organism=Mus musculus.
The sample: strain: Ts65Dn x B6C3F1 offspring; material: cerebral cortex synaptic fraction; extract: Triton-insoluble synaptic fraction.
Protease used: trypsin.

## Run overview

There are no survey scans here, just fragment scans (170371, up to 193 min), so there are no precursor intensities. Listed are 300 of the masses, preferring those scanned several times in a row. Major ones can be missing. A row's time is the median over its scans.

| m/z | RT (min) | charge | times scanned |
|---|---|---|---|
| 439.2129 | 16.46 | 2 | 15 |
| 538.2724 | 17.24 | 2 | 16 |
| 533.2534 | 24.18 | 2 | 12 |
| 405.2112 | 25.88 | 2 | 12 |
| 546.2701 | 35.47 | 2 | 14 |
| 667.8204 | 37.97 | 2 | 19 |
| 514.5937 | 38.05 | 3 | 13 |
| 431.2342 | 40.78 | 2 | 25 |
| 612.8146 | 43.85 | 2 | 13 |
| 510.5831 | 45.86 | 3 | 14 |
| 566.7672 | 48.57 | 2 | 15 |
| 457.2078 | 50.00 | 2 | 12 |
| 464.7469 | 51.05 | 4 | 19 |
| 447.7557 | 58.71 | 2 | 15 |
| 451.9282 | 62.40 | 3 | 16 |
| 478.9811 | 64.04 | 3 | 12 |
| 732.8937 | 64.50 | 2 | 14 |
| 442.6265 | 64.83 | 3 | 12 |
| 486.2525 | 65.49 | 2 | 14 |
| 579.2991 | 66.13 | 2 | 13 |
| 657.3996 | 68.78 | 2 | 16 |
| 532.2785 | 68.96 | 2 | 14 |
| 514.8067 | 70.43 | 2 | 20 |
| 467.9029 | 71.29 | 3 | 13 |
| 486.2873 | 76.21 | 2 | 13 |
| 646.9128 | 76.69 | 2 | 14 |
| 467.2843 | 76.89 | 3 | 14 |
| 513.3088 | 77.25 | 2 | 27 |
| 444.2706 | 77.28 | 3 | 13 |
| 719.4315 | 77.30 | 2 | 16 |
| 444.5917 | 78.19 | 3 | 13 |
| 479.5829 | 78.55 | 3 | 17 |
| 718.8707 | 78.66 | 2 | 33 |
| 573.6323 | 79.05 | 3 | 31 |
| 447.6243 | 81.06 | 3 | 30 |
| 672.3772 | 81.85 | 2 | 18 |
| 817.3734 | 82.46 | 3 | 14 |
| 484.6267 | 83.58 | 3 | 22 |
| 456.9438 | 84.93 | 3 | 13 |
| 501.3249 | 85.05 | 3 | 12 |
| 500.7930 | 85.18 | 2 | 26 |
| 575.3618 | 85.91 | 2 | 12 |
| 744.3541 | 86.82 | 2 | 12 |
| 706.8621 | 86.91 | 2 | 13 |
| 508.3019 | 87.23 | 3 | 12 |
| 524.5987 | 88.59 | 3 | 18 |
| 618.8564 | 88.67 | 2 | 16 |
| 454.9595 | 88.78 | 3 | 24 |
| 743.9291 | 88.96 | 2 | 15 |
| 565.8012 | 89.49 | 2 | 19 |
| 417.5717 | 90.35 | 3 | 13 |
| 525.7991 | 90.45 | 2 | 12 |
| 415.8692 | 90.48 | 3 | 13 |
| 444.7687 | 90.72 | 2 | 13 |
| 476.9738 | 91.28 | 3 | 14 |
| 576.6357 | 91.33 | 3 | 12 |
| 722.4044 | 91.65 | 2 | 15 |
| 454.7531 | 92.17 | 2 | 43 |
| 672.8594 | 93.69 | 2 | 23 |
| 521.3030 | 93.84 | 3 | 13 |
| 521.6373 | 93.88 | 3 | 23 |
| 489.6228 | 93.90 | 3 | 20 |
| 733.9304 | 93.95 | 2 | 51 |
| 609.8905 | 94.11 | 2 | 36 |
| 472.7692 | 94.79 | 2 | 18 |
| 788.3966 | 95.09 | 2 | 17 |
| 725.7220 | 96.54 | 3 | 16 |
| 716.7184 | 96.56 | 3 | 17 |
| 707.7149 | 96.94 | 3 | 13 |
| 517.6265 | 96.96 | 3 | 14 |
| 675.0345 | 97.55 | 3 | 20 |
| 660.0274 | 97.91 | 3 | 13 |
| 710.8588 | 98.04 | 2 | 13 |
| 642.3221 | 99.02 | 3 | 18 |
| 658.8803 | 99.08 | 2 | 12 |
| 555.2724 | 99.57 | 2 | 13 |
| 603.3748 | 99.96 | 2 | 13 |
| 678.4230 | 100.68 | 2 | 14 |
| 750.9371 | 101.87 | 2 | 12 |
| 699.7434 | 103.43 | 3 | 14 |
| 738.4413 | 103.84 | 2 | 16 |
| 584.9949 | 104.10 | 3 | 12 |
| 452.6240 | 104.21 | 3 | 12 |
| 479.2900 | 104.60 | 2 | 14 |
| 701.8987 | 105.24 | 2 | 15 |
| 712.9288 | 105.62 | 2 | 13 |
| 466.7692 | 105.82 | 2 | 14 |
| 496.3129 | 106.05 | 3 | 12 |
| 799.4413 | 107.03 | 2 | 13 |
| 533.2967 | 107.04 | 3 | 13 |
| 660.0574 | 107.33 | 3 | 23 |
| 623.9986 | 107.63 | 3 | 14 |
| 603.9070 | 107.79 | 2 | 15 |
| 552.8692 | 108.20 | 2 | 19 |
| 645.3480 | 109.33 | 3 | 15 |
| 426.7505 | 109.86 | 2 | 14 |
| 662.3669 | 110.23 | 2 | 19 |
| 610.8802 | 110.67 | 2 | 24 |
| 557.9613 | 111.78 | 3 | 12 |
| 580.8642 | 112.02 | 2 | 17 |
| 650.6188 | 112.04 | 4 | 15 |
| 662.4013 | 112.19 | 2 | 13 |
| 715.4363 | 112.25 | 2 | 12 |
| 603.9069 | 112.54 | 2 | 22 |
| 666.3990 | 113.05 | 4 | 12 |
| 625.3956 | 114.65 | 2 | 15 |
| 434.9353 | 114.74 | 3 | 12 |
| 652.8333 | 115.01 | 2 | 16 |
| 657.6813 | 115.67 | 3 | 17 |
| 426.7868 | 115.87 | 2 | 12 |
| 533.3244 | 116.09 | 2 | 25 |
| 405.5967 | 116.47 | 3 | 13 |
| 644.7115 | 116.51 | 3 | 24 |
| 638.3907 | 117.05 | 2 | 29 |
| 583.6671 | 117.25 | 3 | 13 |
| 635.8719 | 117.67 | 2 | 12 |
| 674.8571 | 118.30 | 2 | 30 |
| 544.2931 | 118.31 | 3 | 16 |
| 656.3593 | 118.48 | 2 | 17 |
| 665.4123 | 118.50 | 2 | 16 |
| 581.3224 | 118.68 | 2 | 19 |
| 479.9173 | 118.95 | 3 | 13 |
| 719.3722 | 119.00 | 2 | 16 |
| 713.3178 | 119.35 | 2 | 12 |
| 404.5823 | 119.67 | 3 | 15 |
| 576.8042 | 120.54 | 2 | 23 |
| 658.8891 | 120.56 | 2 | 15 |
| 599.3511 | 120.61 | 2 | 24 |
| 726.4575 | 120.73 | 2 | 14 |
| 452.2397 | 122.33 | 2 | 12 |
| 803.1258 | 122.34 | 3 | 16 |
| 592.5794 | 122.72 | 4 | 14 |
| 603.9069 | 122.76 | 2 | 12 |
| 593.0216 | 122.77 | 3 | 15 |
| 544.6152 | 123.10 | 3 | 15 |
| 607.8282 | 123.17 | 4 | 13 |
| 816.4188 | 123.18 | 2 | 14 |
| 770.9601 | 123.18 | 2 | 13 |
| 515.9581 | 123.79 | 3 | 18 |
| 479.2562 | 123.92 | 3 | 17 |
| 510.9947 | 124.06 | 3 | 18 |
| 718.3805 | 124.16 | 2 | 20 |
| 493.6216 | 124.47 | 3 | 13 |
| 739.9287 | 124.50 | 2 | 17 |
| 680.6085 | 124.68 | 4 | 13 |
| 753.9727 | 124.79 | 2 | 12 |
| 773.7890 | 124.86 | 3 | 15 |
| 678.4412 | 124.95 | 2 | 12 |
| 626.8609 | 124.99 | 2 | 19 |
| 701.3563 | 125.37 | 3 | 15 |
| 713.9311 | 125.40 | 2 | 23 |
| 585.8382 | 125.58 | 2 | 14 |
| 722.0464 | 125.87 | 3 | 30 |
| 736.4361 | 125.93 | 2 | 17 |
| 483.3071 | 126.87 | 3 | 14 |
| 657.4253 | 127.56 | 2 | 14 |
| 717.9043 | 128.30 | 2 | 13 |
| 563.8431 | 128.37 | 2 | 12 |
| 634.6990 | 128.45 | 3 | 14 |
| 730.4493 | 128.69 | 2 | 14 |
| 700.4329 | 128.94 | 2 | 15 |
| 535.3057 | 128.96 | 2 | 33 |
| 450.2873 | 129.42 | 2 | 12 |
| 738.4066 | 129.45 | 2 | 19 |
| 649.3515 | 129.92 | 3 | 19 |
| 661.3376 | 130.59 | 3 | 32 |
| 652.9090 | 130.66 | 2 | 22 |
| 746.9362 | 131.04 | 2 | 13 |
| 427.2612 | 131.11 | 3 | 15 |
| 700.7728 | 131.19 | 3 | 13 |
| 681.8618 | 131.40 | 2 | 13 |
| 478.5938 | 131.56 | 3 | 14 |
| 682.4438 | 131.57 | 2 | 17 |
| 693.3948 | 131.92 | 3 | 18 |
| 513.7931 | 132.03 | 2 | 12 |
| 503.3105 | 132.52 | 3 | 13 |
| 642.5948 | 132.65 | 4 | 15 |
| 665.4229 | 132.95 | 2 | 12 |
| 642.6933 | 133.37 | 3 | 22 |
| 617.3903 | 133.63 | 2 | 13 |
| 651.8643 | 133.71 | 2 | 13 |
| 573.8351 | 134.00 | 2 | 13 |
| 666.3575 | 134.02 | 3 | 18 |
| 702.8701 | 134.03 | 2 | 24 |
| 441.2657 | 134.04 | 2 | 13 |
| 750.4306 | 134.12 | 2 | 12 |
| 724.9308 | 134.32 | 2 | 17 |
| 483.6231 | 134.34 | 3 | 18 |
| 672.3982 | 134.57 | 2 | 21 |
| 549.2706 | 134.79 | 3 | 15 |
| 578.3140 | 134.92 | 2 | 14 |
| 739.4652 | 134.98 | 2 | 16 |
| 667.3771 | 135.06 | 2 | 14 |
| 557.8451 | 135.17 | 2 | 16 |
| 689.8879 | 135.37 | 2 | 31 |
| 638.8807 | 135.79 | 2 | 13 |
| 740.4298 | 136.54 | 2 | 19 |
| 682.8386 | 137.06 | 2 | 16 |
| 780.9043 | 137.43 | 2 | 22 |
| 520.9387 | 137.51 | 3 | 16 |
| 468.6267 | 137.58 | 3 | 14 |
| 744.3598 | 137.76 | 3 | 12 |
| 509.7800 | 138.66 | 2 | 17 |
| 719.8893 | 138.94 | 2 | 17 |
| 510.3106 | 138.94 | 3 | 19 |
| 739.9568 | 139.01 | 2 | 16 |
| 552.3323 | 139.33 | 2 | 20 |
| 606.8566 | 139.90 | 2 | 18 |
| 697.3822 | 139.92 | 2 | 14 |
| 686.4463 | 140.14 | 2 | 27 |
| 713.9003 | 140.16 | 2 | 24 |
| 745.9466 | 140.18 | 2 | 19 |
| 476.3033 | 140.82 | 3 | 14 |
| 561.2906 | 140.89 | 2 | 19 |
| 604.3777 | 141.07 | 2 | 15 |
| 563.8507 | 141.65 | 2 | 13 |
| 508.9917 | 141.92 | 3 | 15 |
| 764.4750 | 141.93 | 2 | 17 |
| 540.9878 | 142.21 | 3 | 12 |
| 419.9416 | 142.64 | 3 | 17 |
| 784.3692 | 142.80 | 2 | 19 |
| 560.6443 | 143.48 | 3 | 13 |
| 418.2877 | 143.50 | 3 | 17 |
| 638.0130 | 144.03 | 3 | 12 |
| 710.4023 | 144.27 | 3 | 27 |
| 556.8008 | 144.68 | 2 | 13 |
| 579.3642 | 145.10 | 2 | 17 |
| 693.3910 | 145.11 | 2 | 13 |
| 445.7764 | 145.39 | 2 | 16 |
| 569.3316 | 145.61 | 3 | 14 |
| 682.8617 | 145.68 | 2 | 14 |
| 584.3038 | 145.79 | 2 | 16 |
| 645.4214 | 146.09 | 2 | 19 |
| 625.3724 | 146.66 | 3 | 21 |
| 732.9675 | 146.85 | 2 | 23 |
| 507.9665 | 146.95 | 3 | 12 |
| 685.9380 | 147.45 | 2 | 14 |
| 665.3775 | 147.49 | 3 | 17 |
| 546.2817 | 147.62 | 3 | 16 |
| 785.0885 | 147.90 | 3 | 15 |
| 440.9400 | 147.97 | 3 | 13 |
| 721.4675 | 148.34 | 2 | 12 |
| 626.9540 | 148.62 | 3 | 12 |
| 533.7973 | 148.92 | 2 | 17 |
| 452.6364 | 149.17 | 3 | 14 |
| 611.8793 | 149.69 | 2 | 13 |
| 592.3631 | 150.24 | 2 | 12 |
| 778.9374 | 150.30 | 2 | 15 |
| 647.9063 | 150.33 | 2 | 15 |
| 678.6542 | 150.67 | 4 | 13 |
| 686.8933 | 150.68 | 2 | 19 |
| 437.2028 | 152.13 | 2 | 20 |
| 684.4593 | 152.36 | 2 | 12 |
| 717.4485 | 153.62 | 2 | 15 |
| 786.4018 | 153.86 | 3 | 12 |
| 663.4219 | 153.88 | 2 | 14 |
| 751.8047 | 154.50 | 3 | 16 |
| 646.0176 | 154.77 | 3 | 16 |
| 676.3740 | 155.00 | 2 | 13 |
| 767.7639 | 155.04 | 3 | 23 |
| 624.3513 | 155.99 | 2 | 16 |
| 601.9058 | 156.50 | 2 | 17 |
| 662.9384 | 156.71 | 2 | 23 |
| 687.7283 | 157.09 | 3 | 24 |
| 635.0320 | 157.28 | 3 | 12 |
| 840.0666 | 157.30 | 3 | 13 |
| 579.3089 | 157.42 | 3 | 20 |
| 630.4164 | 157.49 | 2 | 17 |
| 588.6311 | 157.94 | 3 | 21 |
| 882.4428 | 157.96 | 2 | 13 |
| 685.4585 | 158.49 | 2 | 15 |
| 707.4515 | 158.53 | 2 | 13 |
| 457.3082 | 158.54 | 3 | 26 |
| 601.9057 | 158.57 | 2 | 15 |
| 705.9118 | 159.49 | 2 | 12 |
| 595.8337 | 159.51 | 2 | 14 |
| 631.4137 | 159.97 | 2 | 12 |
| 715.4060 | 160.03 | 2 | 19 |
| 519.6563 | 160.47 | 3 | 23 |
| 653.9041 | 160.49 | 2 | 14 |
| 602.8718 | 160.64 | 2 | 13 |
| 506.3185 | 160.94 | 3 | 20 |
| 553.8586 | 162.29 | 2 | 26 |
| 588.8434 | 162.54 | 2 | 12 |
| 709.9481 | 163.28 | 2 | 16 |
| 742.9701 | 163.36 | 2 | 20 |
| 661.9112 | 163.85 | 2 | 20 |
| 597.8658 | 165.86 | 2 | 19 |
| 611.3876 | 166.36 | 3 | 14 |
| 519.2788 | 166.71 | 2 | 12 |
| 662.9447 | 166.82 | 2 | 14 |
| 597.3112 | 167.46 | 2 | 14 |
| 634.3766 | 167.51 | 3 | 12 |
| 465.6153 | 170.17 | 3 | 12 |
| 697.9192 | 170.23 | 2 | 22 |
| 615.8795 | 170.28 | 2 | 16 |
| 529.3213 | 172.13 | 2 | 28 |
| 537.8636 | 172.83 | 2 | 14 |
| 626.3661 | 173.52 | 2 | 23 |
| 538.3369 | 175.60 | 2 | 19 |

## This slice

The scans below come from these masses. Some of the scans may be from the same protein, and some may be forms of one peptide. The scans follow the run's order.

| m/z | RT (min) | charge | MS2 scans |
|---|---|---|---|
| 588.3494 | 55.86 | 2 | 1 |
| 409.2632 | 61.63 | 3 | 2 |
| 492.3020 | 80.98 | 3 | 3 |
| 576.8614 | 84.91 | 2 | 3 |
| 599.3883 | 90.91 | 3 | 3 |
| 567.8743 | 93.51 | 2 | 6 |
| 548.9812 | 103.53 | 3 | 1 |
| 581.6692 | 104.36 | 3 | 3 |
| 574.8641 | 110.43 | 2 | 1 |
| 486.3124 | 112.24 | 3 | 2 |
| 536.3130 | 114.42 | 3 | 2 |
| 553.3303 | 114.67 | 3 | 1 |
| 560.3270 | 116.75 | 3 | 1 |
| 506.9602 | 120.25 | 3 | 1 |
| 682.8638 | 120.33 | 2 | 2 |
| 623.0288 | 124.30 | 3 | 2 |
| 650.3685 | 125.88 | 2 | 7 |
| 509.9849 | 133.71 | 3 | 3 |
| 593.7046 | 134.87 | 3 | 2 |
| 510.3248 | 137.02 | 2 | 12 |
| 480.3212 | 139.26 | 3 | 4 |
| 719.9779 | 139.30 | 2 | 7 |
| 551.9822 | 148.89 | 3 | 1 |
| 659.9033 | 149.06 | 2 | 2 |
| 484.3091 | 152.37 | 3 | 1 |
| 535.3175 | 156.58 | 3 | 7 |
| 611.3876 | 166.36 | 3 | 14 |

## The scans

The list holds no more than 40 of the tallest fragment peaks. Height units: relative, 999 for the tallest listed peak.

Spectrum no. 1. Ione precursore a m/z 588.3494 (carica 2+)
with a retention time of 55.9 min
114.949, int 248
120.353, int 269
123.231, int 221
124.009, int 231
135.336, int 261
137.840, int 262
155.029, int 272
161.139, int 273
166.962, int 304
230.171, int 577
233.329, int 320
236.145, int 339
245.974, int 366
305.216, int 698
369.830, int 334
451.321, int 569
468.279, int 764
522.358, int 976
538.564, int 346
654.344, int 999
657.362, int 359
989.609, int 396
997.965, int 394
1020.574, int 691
Possible peptides: no peptide assigned

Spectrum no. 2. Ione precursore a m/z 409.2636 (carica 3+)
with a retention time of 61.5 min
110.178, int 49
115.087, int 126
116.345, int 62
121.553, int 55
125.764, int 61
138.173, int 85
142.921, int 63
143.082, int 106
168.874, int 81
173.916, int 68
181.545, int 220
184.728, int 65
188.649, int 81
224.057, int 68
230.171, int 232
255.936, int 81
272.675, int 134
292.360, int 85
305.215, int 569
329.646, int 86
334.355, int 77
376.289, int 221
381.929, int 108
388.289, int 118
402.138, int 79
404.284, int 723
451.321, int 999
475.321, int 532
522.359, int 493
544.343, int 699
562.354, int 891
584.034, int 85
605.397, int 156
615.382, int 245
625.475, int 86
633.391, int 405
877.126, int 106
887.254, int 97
Possible peptides:
1. [+304.2071]-VASAAAK[+304.2071]: 0.98
From: SWI/SNF complex subunit SMARCC2 (Smarcc2, Q6PDG5) (or a close relative)
Fragment matches:
451.321 → y1
522.359 → y2
404.284 → b1
475.321 → b2
562.354 → b3
633.391 → b4
544.343 → b3-H2O
615.382 → b4-H2O
376.289 → a1
605.397 → a4
115.087 → internal-AA-CO
143.082 → internal-AA
305.215 → whole tag

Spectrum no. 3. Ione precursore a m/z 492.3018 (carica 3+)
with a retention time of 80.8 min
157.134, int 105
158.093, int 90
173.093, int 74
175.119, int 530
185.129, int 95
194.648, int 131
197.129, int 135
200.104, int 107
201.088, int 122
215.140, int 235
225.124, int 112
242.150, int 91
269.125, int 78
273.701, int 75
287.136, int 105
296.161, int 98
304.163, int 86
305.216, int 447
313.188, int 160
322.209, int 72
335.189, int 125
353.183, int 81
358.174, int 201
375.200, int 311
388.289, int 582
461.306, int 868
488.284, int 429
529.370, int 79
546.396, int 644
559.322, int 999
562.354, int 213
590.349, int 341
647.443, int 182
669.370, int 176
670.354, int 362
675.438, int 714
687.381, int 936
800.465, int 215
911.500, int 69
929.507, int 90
Possible peptides:
1. LK[+304.2071]ELQAIAER: 0.99
From: Voltage-gated potassium channel subunit beta-2 (Kcnab2, P62482)
Fragment matches:
175.119 → y1
304.163 → y2
375.200 → y3
488.284 → y4
559.322 → y5
687.381 → y6
800.465 → y7
929.507 → y8
546.396 → b2
273.701 → b2²⁺
675.438 → b3
158.093 → y1-NH3
287.136 → y2-NH3
358.174 → y3-NH3
669.370 → y6-H2O
670.354 → y6-NH3
335.189 → y6-H2O²⁺
911.500 → y8-H2O
529.370 → b2-NH3
647.443 → a3
157.134 → internal-AI-CO
173.093 → internal-AE-CO
185.129 → internal-AI
200.104 → internal-QA
201.088 → internal-AE
242.150 → internal-LQ
313.188 → internal-LQA
562.354 → internal-K[+304.2071]E
305.216 → whole tag

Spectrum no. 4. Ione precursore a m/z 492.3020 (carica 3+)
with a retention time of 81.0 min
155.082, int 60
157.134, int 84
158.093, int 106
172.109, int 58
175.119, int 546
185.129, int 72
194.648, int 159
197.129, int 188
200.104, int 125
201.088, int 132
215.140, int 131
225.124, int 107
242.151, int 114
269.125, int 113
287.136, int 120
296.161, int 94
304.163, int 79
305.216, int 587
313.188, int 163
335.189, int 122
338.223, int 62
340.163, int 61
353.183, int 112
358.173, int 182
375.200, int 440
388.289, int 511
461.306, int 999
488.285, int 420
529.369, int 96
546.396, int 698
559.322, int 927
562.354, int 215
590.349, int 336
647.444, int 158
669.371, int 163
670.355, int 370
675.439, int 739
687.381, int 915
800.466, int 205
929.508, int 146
The same precursor as scan 3 and at about the same time. The peaks in common include scan 3's y1, y2, y3, y4, y5, y6, y7 and y8.
Possible peptides:
1. LK[+304.2071]ELQAIAER: 0.99
From: Voltage-gated potassium channel subunit beta-2 (Kcnab2, P62482)
Fragment matches:
175.119 → y1
304.163 → y2
375.200 → y3
488.285 → y4
559.322 → y5
687.381 → y6
800.466 → y7
929.508 → y8
546.396 → b2
675.439 → b3
338.223 → b3²⁺
158.093 → y1-NH3
287.136 → y2-NH3
358.173 → y3-NH3
669.371 → y6-H2O
670.355 → y6-NH3
335.189 → y6-H2O²⁺
529.369 → b2-NH3
647.444 → a3
157.134 → internal-AI-CO
172.109 → internal-QA-CO
185.129 → internal-AI
200.104 → internal-QA
201.088 → internal-AE
242.151 → internal-LQ
313.188 → internal-LQA
562.354 → internal-K[+304.2071]E
305.216 → whole tag

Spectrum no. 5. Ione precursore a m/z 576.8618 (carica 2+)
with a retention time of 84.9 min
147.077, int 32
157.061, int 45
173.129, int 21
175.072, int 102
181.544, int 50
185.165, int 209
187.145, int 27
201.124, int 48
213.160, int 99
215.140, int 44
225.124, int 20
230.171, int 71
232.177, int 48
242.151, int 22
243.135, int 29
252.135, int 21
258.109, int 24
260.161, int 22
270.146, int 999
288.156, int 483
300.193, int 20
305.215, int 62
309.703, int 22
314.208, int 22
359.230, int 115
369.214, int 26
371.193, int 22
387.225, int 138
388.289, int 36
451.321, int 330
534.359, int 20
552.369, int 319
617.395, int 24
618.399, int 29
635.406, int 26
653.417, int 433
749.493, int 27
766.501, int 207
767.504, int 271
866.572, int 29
Possible peptides:
1. SSLVITTK[+304.2071]: 0.99
From: Voltage-gated potassium channel subunit beta-2 (Kcnab2, P62482) (or a close relative)
Fragment matches:
451.321 → y1
552.369 → y2
653.417 → y3
766.501 → y4
175.072 → b2
288.156 → b3
387.225 → b4
534.359 → y2-H2O
635.406 → y3-H2O
157.061 → b2-H2O
270.146 → b3-H2O
369.214 → b4-H2O
147.077 → a2
260.161 → a3
359.230 → a4
173.129 → internal-SL-CO
185.165 → internal-LV-CO
187.145 → internal-IT-CO
201.124 → internal-SL
213.160 → internal-LV
215.140 → internal-IT
300.193 → internal-SLV
314.208 → internal-VIT
305.215 → whole tag

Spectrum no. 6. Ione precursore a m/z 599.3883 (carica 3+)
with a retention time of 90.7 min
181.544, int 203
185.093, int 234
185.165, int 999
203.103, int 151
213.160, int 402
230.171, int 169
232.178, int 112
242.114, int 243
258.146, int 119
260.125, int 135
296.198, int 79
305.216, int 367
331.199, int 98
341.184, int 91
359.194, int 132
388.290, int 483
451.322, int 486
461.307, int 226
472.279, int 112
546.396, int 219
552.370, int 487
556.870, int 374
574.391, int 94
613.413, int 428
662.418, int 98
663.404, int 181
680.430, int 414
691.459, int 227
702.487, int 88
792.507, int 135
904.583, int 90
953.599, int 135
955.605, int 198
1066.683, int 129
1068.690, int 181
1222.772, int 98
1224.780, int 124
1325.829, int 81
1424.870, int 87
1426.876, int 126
Possible peptides:
1. LVTTGVLK[+304.2071]QTK[+304.2071]: 0.99
From: Histone H1.0 (H1-0, P10922)
Fragment matches:
451.322 → y1
552.370 → y2
680.430 → y3
556.870 → y4²⁺
613.413 → y5²⁺
691.459 → y7²⁺
792.507 → y9²⁺
213.160 → b2
472.279 → b5
662.418 → y3-H2O
663.404 → y3-NH3
296.198 → b3-H2O
185.165 → a2
185.093 → internal-TT-H2O
203.103 → internal-TT
242.114 → internal-TTG-H2O
258.146 → internal-TGV
260.125 → internal-TTG
359.194 → internal-VTTG
546.396 → internal-LK[+304.2071]
702.487 → internal-GVLK[+304.2071]
305.216 → whole tag

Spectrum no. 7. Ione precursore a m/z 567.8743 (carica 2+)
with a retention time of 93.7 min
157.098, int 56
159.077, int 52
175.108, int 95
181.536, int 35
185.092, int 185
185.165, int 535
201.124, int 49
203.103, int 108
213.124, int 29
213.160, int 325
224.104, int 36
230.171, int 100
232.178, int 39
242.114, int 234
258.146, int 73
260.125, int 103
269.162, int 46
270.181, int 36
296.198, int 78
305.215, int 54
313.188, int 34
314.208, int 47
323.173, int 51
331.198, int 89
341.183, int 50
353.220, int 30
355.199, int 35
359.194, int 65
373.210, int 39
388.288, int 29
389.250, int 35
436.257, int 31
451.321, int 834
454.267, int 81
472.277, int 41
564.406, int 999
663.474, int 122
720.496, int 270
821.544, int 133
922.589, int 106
Against scan 6, the neutral mass is about 661.41 Da lighter. Recurring here: that scan's b2, b5 and y1.
Possible peptides:
1. LVTTGVLK[+304.2071]: 0.99
From: Histone H1.0 (H1-0, P10922)
Fragment matches:
451.321 → y1
564.406 → y2
663.474 → y3
720.496 → y4
821.544 → y5
922.589 → y6
213.160 → b2
314.208 → b3
472.277 → b5
296.198 → b3-H2O
454.267 → b5-H2O
185.165 → a2
157.098 → internal-GV
159.077 → internal-TG
175.108 → internal-TT-CO
185.092 → internal-TT-H2O
201.124 → internal-VT
203.103 → internal-TT
242.114 → internal-TTG-H2O
258.146 → internal-TGV
260.125 → internal-TTG
270.181 → internal-GVL
359.194 → internal-VTTG
305.215 → whole tag

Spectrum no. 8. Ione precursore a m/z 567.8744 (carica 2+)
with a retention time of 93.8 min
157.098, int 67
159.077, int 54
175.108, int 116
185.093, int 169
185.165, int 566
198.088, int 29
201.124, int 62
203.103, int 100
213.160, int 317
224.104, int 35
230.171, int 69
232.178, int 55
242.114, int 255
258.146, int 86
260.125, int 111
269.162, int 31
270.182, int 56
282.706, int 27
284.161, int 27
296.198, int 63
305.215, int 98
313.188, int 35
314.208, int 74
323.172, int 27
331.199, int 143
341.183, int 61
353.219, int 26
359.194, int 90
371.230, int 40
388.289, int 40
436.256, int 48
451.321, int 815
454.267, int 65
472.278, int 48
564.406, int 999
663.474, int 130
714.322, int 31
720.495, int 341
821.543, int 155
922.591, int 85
Same precursor as scan 7 and at about the same time. Shared peaks include scan 7's b3, b5, y1, y2, y3, y4, y5 and y6.
Possible peptides:
1. LVTTGVLK[+304.2071]: 0.99
From: Histone H1.0 (H1-0, P10922)
Fragment matches:
451.321 → y1
564.406 → y2
663.474 → y3
720.495 → y4
821.543 → y5
922.591 → y6
213.160 → b2
314.208 → b3
472.278 → b5
296.198 → b3-H2O
454.267 → b5-H2O
185.165 → a2
157.098 → internal-GV
159.077 → internal-TG
175.108 → internal-TT-CO
185.093 → internal-TT-H2O
201.124 → internal-VT
203.103 → internal-TT
242.114 → internal-TTG-H2O
258.146 → internal-TGV
260.125 → internal-TTG
270.182 → internal-GVL
359.194 → internal-VTTG
371.230 → internal-TGVL
305.215 → whole tag

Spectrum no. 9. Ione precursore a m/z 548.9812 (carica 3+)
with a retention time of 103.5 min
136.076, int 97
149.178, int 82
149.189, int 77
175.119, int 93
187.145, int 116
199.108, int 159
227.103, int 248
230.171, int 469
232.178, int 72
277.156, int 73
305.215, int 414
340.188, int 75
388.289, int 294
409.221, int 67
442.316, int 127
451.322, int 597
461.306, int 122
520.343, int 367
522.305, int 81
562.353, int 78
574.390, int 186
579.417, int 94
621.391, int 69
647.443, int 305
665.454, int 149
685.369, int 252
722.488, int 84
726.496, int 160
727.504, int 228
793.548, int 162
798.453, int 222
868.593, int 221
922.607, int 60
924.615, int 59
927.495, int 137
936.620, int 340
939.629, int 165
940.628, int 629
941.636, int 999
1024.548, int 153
Possible peptides:
1. SK[+304.2071]TPEIYLAYR: 0.99
From: SWI/SNF complex subunit SMARCC2 (Smarcc2, Q6PDG5) (or a close relative)
Fragment matches:
175.119 → y1
409.221 → y3
522.305 → y4
685.369 → y5
798.453 → y6
927.495 → y7
1024.548 → y8
520.343 → b2
621.391 → b3
136.076 → immonium Y
305.215 → whole tag

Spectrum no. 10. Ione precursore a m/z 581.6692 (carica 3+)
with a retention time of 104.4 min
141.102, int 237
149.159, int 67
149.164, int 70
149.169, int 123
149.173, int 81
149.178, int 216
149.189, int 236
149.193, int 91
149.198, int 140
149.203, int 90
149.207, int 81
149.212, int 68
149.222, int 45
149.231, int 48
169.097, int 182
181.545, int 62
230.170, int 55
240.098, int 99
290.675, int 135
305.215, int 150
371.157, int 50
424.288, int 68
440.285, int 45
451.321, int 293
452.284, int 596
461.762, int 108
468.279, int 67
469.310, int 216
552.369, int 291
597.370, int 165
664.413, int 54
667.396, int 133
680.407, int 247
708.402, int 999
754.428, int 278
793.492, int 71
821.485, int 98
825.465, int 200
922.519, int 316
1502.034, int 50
Possible peptides:
1. [+304.2071]-FQQIPASDTK[+304.2071]: 0.99
From: Regulator of G-protein signaling 14 (Rgs14, P97492)
Fragment matches:
451.321 → y1
552.369 → y2
667.396 → y3
754.428 → y4
825.465 → y5
922.519 → y6
461.762 → y6²⁺
452.284 → b1
708.402 → b3
821.485 → b4
424.288 → a1
680.407 → a3
793.492 → a4
141.102 → internal-PA-CO
169.097 → internal-PA
371.157 → internal-PASD
305.215 → whole tag

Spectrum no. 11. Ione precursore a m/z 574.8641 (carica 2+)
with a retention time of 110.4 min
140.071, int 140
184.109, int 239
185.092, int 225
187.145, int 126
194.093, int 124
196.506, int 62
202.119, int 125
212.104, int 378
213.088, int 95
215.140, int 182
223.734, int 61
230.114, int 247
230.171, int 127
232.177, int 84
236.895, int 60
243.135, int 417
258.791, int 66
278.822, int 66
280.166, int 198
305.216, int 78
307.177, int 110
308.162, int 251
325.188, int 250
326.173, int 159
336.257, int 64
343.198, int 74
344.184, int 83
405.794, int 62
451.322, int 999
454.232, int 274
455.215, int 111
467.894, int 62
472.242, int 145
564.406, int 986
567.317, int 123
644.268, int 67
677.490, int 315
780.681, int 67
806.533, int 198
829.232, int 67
Possible peptides:
1. QTLEILK[+304.2071]: 0.50
2. QTIELLK[+304.2071]: 0.50
I/L variants: identical fragment masses.
From: Prefoldin subunit 3 (Vbp1, P61759) (or a close relative)
Fragment matches, taking the likeliest candidate:
451.322 → y1
564.406 → y2
677.490 → y3
806.533 → y4
230.114 → b2
343.198 → b3
472.242 → b4
212.104 → b2-H2O
213.088 → b2-NH3
325.188 → b3-H2O
326.173 → b3-NH3
454.232 → b4-H2O
455.215 → b4-NH3
567.317 → b5-H2O
202.119 → a2
187.145 → internal-TL-CO
215.140 → internal-TL
243.135 → internal-LE
344.184 → internal-TLE
305.216 → whole tag

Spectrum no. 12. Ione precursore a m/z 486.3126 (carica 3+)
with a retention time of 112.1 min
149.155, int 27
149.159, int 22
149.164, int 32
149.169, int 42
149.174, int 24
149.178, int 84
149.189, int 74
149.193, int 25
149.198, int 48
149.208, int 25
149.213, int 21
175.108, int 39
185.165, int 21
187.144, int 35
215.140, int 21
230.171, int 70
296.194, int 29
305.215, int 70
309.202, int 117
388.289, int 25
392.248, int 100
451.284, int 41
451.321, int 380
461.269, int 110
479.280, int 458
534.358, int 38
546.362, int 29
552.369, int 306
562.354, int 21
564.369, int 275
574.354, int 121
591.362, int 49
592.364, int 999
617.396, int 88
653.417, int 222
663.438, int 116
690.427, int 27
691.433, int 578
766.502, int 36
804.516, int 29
Relative to scan 5, this peptide measures about 304.21 Da heavier. The peaks in common include scan 5's y1, y2, y3 and y4. Shifted by that mass: scan 5's b2 to 479.280, b3 to 592.364, b4 to 691.433.
Possible peptides:
1. [+304.2071]-SSLVITTK[+304.2071]: 0.99
From: Voltage-gated potassium channel subunit beta-2 (Kcnab2, P62482) (or a close relative)
Fragment matches:
451.321 → y1
552.369 → y2
653.417 → y3
766.502 → y4
392.248 → b1
479.280 → b2
592.364 → b3
691.433 → b4
804.516 → b5
534.358 → y2-H2O
461.269 → b2-H2O
574.354 → b3-H2O
451.284 → a2
564.369 → a3
663.438 → a4
187.144 → internal-IT-CO
215.140 → internal-IT
305.215 → whole tag

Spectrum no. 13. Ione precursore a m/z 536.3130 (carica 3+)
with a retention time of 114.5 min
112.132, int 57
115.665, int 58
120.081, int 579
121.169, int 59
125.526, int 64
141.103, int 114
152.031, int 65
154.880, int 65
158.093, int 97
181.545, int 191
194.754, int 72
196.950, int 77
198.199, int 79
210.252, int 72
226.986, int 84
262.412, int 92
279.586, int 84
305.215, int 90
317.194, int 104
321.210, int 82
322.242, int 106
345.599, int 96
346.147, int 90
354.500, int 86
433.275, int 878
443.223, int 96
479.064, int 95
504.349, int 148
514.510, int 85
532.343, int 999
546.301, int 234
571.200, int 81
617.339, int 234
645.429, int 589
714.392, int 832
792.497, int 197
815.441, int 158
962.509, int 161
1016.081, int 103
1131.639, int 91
Possible peptides:
1. [+304.2071]-QVLFTPATQAAR: 0.99
From: E3 ubiquitin-protein ligase UBR4 (Ubr4, A2AN08)
Fragment matches:
317.194 → y3
546.301 → y5
617.339 → y6
714.392 → y7
815.441 → y8
962.509 → y9
433.275 → b1
532.343 → b2
645.429 → b3
792.497 → b4
158.093 → y1-NH3
504.349 → a2
120.081 → immonium F
305.215 → whole tag

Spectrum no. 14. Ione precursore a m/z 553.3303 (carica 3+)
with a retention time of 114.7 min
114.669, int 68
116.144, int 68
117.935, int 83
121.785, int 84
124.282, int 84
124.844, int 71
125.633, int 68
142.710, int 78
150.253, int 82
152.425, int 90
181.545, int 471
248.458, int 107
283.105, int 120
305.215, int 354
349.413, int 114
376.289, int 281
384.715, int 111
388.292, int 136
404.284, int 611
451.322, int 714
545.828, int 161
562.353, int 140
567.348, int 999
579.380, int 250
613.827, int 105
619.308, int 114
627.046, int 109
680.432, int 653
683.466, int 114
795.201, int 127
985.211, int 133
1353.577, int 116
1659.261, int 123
Possible peptides:
1. [+304.2071]-VYLVGNEQK[+304.2071]: 0.85
From: Regulator of G-protein signaling 14 (Rgs14, P97492)
Fragment matches:
451.322 → y1
579.380 → y2
404.284 → b1
567.348 → b2
680.432 → b3
562.353 → y2-NH3
376.289 → a1
305.215 → whole tag

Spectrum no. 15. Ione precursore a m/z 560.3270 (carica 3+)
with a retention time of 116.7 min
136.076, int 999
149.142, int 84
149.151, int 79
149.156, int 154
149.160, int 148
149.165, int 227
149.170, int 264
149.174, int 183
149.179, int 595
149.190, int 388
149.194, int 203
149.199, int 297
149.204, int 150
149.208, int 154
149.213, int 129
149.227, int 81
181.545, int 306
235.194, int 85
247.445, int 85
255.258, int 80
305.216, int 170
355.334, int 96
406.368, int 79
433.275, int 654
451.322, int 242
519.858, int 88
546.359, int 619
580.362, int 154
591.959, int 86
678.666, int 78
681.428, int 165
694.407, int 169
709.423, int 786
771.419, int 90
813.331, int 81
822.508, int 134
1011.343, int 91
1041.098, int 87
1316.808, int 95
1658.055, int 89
Possible peptides:
1. [+304.2071]-QIYIYNEK[+304.2071]: 0.95
From: Nuclear pore complex protein Nup93 (Nup93, Q8BJ71)
Fragment matches:
451.322 → y1
580.362 → y2
694.407 → y3
433.275 → b1
546.359 → b2
709.423 → b3
822.508 → b4
681.428 → a3
136.076 → immonium Y
305.216 → whole tag

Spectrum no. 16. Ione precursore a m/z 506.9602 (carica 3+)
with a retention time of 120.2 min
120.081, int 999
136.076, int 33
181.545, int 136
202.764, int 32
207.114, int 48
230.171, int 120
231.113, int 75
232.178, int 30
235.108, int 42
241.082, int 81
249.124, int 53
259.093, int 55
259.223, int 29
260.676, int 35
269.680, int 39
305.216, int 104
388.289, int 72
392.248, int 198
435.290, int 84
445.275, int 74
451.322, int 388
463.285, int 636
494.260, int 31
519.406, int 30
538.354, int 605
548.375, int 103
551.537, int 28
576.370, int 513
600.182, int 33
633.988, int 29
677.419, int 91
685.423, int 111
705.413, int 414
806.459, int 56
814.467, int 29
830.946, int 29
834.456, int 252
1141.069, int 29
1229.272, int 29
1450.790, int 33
Possible peptides:
1. [+304.2071]-SALEEFSK[+304.2071]: 0.99
From: SWI/SNF complex subunit SMARCC2 (Smarcc2, Q6PDG5)
Fragment matches:
451.322 → y1
538.354 → y2
269.680 → y2²⁺
685.423 → y3
814.467 → y4
392.248 → b1
463.285 → b2
576.370 → b3
705.413 → b4
834.456 → b5
260.676 → y2-H2O²⁺
445.275 → b2-H2O
435.290 → a2
548.375 → a3
677.419 → a4
806.459 → a5
207.114 → internal-FS-CO
235.108 → internal-FS
241.082 → internal-EE-H2O
259.093 → internal-EE
120.081 → immonium F
305.216 → whole tag

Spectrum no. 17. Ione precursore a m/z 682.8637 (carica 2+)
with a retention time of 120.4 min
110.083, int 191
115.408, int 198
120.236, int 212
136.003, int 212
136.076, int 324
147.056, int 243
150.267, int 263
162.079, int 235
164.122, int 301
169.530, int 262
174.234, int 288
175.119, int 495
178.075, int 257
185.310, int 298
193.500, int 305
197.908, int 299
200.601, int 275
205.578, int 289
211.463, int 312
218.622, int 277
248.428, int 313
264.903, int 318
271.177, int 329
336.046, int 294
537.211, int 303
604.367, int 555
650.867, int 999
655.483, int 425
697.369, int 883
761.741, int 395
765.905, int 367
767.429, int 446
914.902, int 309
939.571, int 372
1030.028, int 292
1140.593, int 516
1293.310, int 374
Possible peptides: no peptide assigned

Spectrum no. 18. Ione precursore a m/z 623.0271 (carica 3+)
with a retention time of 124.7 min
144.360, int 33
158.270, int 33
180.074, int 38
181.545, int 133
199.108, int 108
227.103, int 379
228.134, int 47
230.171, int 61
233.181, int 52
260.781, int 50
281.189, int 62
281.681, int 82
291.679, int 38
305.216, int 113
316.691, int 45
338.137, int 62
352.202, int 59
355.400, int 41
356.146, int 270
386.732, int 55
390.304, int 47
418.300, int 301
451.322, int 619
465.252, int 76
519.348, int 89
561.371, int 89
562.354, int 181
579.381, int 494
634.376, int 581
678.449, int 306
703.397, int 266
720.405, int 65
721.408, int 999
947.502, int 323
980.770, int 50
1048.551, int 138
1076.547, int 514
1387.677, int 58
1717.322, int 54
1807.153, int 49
Possible peptides:
1. [+304.2071]-ITDSPEEIVQK[+304.2071]: 0.99
From: Tryptophan--tRNA ligase, mitochondrial (Wars2, Q9CYK1)
Fragment matches:
451.322 → y1
579.381 → y2
678.449 → y3
418.300 → b1
519.348 → b2
634.376 → b3
721.408 → b4
947.502 → b6
1076.547 → b7
561.371 → y2-H2O
562.354 → y2-NH3
281.681 → y2-NH3²⁺
703.397 → b4-H2O
390.304 → a1
1048.551 → a7
199.108 → internal-PE-CO
227.103 → internal-PE
228.134 → internal-VQ
338.137 → internal-PEE-H2O
356.146 → internal-PEE
305.216 → whole tag

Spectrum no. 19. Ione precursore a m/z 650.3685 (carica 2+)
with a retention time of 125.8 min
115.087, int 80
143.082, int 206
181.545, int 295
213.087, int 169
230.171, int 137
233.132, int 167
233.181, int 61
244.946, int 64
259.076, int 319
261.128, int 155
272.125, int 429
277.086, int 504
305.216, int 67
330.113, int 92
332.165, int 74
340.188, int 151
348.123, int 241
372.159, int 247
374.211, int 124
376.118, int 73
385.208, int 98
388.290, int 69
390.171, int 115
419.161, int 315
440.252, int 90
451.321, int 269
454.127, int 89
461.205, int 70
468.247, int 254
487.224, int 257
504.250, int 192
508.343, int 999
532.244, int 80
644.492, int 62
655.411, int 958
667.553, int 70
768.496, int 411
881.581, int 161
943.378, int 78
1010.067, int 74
Possible peptides:
1. AAEM[+15.9949]LLFGK[+304.2071]: 0.99
From: Enoyl-CoA delta isomerase 2 (Eci2, Q9WUR2) (or a close relative)
Fragment matches:
451.321 → y1
508.343 → y2
655.411 → y3
768.496 → y4
881.581 → y5
143.082 → b2
272.125 → b3
419.161 → b4
532.244 → b5
468.247 → b5-CH4SO
115.087 → a2
504.250 → a5
233.132 → internal-M[+15.9949]L-CO
259.076 → internal-EM[+15.9949]-H2O
261.128 → internal-M[+15.9949]L
277.086 → internal-EM[+15.9949]
330.113 → internal-AEM[+15.9949]-H2O
348.123 → internal-AEM[+15.9949]
372.159 → internal-EM[+15.9949]L-H2O
374.211 → internal-M[+15.9949]LL
390.171 → internal-EM[+15.9949]L
461.205 → internal-AEM[+15.9949]L
305.216 → whole tag

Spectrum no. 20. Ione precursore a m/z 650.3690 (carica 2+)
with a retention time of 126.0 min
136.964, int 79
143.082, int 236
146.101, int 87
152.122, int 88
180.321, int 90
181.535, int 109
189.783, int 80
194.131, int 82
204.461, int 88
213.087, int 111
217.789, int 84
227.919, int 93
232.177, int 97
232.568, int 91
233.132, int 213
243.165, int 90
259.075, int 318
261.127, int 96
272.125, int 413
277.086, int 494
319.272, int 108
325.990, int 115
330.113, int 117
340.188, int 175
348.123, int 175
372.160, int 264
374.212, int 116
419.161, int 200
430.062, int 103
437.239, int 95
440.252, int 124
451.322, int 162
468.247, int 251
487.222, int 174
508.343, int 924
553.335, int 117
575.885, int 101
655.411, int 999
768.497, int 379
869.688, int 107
Same precursor as scan 19 and at about the same time. The peaks in common include that scan's b2, b3, b4, y1, y2, y3 and y4.
Possible peptides:
1. AAEM[+15.9949]LLFGK[+304.2071]: 0.99
From: Enoyl-CoA delta isomerase 2 (Eci2, Q9WUR2) (or a close relative)
Fragment matches:
451.322 → y1
508.343 → y2
655.411 → y3
768.497 → y4
143.082 → b2
272.125 → b3
419.161 → b4
468.247 → b5-CH4SO
233.132 → internal-M[+15.9949]L-CO
259.075 → internal-EM[+15.9949]-H2O
261.127 → internal-M[+15.9949]L
277.086 → internal-EM[+15.9949]
330.113 → internal-AEM[+15.9949]-H2O
348.123 → internal-AEM[+15.9949]
374.212 → internal-M[+15.9949]LL

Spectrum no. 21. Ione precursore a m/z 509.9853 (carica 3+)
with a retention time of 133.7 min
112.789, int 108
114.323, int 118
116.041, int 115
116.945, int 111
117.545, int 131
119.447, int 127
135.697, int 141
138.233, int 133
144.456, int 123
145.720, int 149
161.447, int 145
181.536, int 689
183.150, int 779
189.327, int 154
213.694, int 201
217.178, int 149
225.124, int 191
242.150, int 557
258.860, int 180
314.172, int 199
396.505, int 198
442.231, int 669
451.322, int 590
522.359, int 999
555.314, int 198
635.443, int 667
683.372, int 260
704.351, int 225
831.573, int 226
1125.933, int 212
Possible peptides:
1. LQEALQPILAK[+304.2071]: 0.99
From: Regulator of G-protein signaling 14 (Rgs14, P97492)
Fragment matches:
451.322 → y1
522.359 → y2
635.443 → y3
242.150 → b2
442.231 → b4
555.314 → b5
683.372 → b6
225.124 → b2-NH3
314.172 → internal-EAL

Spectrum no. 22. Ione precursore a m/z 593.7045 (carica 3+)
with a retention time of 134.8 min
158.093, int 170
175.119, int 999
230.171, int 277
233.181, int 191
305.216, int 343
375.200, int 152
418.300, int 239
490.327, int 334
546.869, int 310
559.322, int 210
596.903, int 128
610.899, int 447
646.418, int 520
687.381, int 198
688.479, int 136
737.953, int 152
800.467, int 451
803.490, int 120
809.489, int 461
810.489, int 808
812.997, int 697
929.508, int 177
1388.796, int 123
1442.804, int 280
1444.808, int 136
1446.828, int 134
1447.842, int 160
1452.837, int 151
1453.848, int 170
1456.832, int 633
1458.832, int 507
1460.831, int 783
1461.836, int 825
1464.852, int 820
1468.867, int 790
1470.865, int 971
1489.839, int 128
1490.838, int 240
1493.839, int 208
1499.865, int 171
Against scan 4, the neutral mass is about 304.21 Da heavier. The peaks in common include scan 4's y1, y3, y5, y6, y7 and y8. Moved by the same mass, divided by the ion's charge: scan 4's b3²⁺ to 490.327.
Possible peptides:
1. [+304.2071]-LK[+304.2071]ELQAIAER: 0.99
From: Voltage-gated potassium channel subunit beta-2 (Kcnab2, P62482)
Fragment matches:
175.119 → y1
375.200 → y3
559.322 → y5
687.381 → y6
800.467 → y7
929.508 → y8
418.300 → b1
490.327 → b3²⁺
546.869 → b4²⁺
610.899 → b5²⁺
646.418 → b6²⁺
158.093 → y1-NH3
305.216 → whole tag

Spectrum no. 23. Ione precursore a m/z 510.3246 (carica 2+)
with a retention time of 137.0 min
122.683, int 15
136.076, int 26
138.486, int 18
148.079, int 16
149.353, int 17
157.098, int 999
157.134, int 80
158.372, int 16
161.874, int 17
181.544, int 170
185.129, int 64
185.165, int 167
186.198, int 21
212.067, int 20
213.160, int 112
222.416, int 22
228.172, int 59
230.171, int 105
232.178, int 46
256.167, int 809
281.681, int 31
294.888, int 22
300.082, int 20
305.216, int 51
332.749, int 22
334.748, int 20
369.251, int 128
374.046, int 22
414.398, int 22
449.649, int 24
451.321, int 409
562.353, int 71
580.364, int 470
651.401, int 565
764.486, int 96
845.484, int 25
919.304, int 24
Possible peptides:
1. IAAIAEK[+304.2071]: 0.98
From: POU domain, class 4, transcription factor 2 (Pou4f2, Q63934) (or a close relative)
Fragment matches:
451.321 → y1
580.364 → y2
651.401 → y3
764.486 → y4
185.129 → b2
256.167 → b3
369.251 → b4
562.353 → y2-H2O
157.134 → a2
228.172 → a3
305.216 → whole tag

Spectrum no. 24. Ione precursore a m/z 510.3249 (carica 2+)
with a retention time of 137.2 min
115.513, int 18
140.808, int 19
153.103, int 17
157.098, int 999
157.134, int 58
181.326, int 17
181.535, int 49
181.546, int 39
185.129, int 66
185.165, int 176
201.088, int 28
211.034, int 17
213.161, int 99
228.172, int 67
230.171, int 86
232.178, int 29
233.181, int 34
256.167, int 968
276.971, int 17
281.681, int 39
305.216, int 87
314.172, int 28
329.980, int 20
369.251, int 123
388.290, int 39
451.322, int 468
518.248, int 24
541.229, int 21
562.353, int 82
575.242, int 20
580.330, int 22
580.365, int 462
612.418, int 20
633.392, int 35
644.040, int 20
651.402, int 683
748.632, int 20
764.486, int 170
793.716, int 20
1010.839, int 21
Same precursor as scan 23 and at about the same time. Shared peaks include scan 23's b2, b3, b4, y1, y2, y3 and y4.
Possible peptides:
1. IAAIAEK[+304.2071]: 0.98
From: POU domain, class 4, transcription factor 2 (Pou4f2, Q63934) (or a close relative)
Fragment matches:
451.322 → y1
580.365 → y2
651.402 → y3
764.486 → y4
185.129 → b2
256.167 → b3
369.251 → b4
562.353 → y2-H2O
633.392 → y3-H2O
157.134 → a2
228.172 → a3
201.088 → internal-AE
314.172 → internal-IAE
305.216 → whole tag

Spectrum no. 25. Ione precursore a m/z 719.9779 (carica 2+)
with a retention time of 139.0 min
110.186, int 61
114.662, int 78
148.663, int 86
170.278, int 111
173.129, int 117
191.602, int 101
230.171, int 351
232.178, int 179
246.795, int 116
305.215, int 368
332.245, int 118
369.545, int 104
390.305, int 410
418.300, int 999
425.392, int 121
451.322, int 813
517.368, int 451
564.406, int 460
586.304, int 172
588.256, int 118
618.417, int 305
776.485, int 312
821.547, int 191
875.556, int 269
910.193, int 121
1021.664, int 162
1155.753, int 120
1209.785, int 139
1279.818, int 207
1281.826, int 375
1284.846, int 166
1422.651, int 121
Relative to scan 8, this peptide measures about 304.21 Da heavier. The peaks in common include scan 8's y1, y2 and y5. Shifted by that mass: scan 8's b2 to 517.368, b3 to 618.417, b5 to 776.485.
Possible peptides:
1. [+304.2071]-LVTTGVLK[+304.2071]: 0.98
From: Histone H1.0 (H1-0, P10922)
Fragment matches:
451.322 → y1
564.406 → y2
821.547 → y5
1021.664 → y7
418.300 → b1
517.368 → b2
618.417 → b3
776.485 → b5
875.556 → b6
390.305 → a1
305.215 → whole tag

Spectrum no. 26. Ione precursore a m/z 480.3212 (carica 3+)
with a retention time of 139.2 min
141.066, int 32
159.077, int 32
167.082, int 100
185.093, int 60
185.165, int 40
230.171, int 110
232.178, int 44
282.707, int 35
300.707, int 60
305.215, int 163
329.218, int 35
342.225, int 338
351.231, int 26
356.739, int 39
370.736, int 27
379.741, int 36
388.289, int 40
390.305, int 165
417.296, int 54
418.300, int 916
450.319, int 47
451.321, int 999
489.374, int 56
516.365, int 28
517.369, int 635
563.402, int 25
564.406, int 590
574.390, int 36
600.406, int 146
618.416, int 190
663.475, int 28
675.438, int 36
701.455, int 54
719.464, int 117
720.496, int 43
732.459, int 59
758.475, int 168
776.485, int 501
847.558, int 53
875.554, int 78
Same neutral mass as scan 25, at another charge and at about the same time. The peaks in common include that scan's b1, b2, b3, b5, b6, y1 and y2.
Possible peptides:
1. [+304.2071]-LVTTGVLK[+304.2071]: 0.99
From: Histone H1.0 (H1-0, P10922)
Fragment matches:
451.321 → y1
564.406 → y2
282.707 → y2²⁺
663.475 → y3
720.496 → y4
418.300 → b1
517.369 → b2
618.416 → b3
719.464 → b4
776.485 → b5
875.554 → b6
600.406 → b3-H2O
701.455 → b4-H2O
758.475 → b5-H2O
390.305 → a1
489.374 → a2
847.558 → a6
141.066 → internal-TG-H2O
159.077 → internal-TG
305.215 → whole tag

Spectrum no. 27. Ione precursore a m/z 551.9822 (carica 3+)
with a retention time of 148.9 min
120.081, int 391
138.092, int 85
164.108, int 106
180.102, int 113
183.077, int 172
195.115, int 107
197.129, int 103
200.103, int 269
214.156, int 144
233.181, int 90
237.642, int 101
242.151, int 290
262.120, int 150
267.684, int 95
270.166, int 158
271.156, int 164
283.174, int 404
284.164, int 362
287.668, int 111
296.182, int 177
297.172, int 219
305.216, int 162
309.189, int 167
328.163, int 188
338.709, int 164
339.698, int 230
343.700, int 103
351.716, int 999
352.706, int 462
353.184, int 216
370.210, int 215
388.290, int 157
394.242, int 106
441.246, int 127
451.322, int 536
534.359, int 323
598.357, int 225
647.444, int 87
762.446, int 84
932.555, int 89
Possible peptides:
1. AQQLQIFNLM[+15.9949]K[+304.2071]: 0.99
From: Regulator of G-protein signaling 14 (Rgs14, P97492)
Fragment matches:
451.322 → y1
598.357 → y2
200.103 → b2
328.163 → b3
441.246 → b4
534.359 → y2-CH4SO
647.444 → y3-CH4SO
183.077 → b2-NH3
370.210 → internal-QQL
120.081 → immonium F
305.216 → whole tag

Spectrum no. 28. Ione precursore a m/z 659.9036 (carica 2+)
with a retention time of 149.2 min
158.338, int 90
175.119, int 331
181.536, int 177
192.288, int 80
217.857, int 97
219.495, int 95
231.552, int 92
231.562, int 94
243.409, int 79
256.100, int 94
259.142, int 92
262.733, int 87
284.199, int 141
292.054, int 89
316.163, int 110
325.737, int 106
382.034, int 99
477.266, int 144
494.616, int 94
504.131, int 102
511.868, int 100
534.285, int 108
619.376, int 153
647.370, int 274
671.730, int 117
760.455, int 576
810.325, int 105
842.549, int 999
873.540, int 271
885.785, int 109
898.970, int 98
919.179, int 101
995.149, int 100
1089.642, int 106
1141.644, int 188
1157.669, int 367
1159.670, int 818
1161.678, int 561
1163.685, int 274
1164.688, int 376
Possible peptides:
1. [+304.2071]-GDGLLLLGTR: 0.85
From: Potassium voltage-gated channel subfamily KQT member 5 (Kcnq5, Q9JK45)
Fragment matches:
175.119 → y1
842.549 → y8
477.266 → b2
534.285 → b3
647.370 → b4
760.455 → b5
873.540 → b6
259.142 → y2-NH3
316.163 → y3-NH3
619.376 → a4
284.199 → internal-GLL

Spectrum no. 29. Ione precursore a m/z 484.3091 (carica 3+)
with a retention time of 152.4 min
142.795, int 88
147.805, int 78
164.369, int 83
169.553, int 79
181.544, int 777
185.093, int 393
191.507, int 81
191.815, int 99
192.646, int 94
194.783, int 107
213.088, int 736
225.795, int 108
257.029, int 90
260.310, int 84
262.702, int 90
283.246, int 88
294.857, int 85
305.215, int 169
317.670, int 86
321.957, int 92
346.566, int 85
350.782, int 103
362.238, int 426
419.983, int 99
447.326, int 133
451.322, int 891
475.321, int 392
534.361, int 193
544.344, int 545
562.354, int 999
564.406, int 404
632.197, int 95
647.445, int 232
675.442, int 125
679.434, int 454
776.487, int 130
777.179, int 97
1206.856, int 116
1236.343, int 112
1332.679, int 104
Possible peptides:
1. [+304.2071]-GLSLPDIK[+304.2071]: 0.99
From: Regulator of G-protein signaling 14 (Rgs14, P97492)
Fragment matches:
451.322 → y1
564.406 → y2
679.434 → y3
776.487 → y4
362.238 → b1
475.321 → b2
562.354 → b3
675.442 → b4
544.344 → b3-H2O
447.326 → a2
534.361 → a3
647.445 → a4
185.093 → internal-PD-CO
213.088 → internal-PD
305.215 → whole tag

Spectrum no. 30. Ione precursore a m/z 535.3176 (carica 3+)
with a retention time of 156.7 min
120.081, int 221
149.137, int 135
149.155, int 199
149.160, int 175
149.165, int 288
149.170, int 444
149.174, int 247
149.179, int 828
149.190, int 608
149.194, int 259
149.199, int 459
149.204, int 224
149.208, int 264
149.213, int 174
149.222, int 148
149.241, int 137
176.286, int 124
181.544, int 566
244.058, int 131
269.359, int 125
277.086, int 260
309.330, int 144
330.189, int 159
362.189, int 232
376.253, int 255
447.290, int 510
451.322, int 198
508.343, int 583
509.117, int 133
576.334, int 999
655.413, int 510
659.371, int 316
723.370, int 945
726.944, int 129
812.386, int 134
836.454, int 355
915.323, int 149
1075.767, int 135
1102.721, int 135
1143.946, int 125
Against scan 20, the neutral mass is about 304.21 Da heavier. Shared peaks include scan 20's y1, y2 and y3. Moved by the same mass: that scan's b2 to 447.290, b3 to 576.334, b4 to 723.370.
Possible peptides:
1. [+304.2071]-AAEM[+15.9949]LLFGK[+304.2071]: 0.99
From: Enoyl-CoA delta isomerase 2 (Eci2, Q9WUR2) (or a close relative)
Fragment matches:
451.322 → y1
508.343 → y2
655.413 → y3
376.253 → b1
447.290 → b2
576.334 → b3
723.370 → b4
836.454 → b5
659.371 → b4-CH4SO
120.081 → immonium F

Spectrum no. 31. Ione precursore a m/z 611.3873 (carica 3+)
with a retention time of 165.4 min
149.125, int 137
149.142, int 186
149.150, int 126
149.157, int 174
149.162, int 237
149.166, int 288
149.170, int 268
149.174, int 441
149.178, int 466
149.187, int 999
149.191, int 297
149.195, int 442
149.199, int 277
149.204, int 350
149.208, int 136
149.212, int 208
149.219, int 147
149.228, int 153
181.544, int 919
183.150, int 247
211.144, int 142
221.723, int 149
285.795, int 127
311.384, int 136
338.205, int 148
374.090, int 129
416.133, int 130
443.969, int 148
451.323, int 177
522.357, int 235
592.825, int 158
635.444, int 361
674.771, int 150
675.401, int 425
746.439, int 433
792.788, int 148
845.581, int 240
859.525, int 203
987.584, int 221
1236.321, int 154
Compared with scan 21, this peptide measures about 304.21 Da heavier. Recurring here: scan 21's y1, y2 and y3. Moved by the same mass: scan 21's b4 to 746.439, b5 to 859.525, b6 to 987.584.
Possible peptides:
1. [+304.2071]-LQEALQPILAK[+304.2071]: 0.99
From: Regulator of G-protein signaling 14 (Rgs14, P97492)
Fragment matches:
451.323 → y1
522.357 → y2
635.444 → y3
845.581 → y5
675.401 → b3
746.439 → b4
859.525 → b5
987.584 → b6

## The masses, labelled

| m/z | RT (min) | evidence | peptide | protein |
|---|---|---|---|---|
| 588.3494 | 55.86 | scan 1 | no label | - |
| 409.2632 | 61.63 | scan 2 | [+304.2071]-VASAAAK[+304.2071] | Smarcc2 (or a close relative) |
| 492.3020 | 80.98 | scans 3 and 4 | LK[+304.2071]ELQAIAER | Kcnab2 |
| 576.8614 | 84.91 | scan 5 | SSLVITTK[+304.2071] | Kcnab2 (or a close relative) |
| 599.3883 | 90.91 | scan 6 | LVTTGVLK[+304.2071]QTK[+304.2071] | H1-0 |
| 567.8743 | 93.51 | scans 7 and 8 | LVTTGVLK[+304.2071] | H1-0 |
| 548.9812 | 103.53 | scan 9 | SK[+304.2071]TPEIYLAYR | Smarcc2 (or a close relative) |
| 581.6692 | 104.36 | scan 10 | [+304.2071]-FQQIPASDTK[+304.2071] | Rgs14 |
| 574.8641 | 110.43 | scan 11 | QTLEILK[+304.2071] (I or L uncertain) | Vbp1 (or a close relative) |
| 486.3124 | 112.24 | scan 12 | [+304.2071]-SSLVITTK[+304.2071] | Kcnab2 (or a close relative) |
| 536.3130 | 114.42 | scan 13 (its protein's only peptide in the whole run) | [+304.2071]-QVLFTPATQAAR | Ubr4 (rests on one peptide) |
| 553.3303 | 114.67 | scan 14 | [+304.2071]-VYLVGNEQK[+304.2071] | Rgs14 |
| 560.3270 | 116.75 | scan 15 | [+304.2071]-QIYIYNEK[+304.2071] | Nup93 |
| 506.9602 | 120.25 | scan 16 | [+304.2071]-SALEEFSK[+304.2071] | Smarcc2 |
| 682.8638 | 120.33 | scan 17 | no label | - |
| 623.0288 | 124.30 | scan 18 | [+304.2071]-ITDSPEEIVQK[+304.2071] | Wars2 |
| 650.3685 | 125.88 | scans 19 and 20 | AAEM[+15.9949]LLFGK[+304.2071] | Eci2 (or a close relative) |
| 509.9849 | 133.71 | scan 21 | LQEALQPILAK[+304.2071] | Rgs14 |
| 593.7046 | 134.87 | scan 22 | [+304.2071]-LK[+304.2071]ELQAIAER | Kcnab2 |
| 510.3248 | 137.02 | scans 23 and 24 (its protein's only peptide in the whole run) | IAAIAEK[+304.2071] | Pou4f2 (or a close relative) (rests on one peptide) |
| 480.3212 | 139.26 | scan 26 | [+304.2071]-LVTTGVLK[+304.2071] | H1-0 |
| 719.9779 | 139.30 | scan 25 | [+304.2071]-LVTTGVLK[+304.2071] | H1-0 |
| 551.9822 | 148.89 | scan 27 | AQQLQIFNLM[+15.9949]K[+304.2071] | Rgs14 |
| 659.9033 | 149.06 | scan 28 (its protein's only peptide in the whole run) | [+304.2071]-GDGLLLLGTR | Kcnq5 (rests on one peptide) |
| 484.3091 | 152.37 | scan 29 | [+304.2071]-GLSLPDIK[+304.2071] | Rgs14 |
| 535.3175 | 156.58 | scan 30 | [+304.2071]-AAEM[+15.9949]LLFGK[+304.2071] | Eci2 (or a close relative) |
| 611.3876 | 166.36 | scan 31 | [+304.2071]-LQEALQPILAK[+304.2071] | Rgs14 |

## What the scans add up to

- Scans 2, 9 and 16: 3 peptides of SWI/SNF complex subunit SMARCC2 (Smarcc2, Q6PDG5). These scans cover residues 456-466 and 688-702 of its 1213 residues. 2 of the peptides could also come from a close relative.
- Scans 3, 4, 5, 12 and 22: 2 peptides of Voltage-gated potassium channel subunit beta-2 (Kcnab2, P62482). These scans cover residues 111-118 and 289-298 of its 367 residues. 1 of the peptides could also come from a close relative.
- Scans 6, 7, 8, 25 and 26: 2 peptides of Histone H1.0 (H1-0, P10922). These scans cover residues 75-85 of its 194 residues.
- Scans 10, 14, 21, 27, 29 and 31: 5 peptides of Regulator of G-protein signaling 14 (Rgs14, P97492). These scans cover residues 103-112, 157-167, 337-353 and 398-408 of its 547 residues.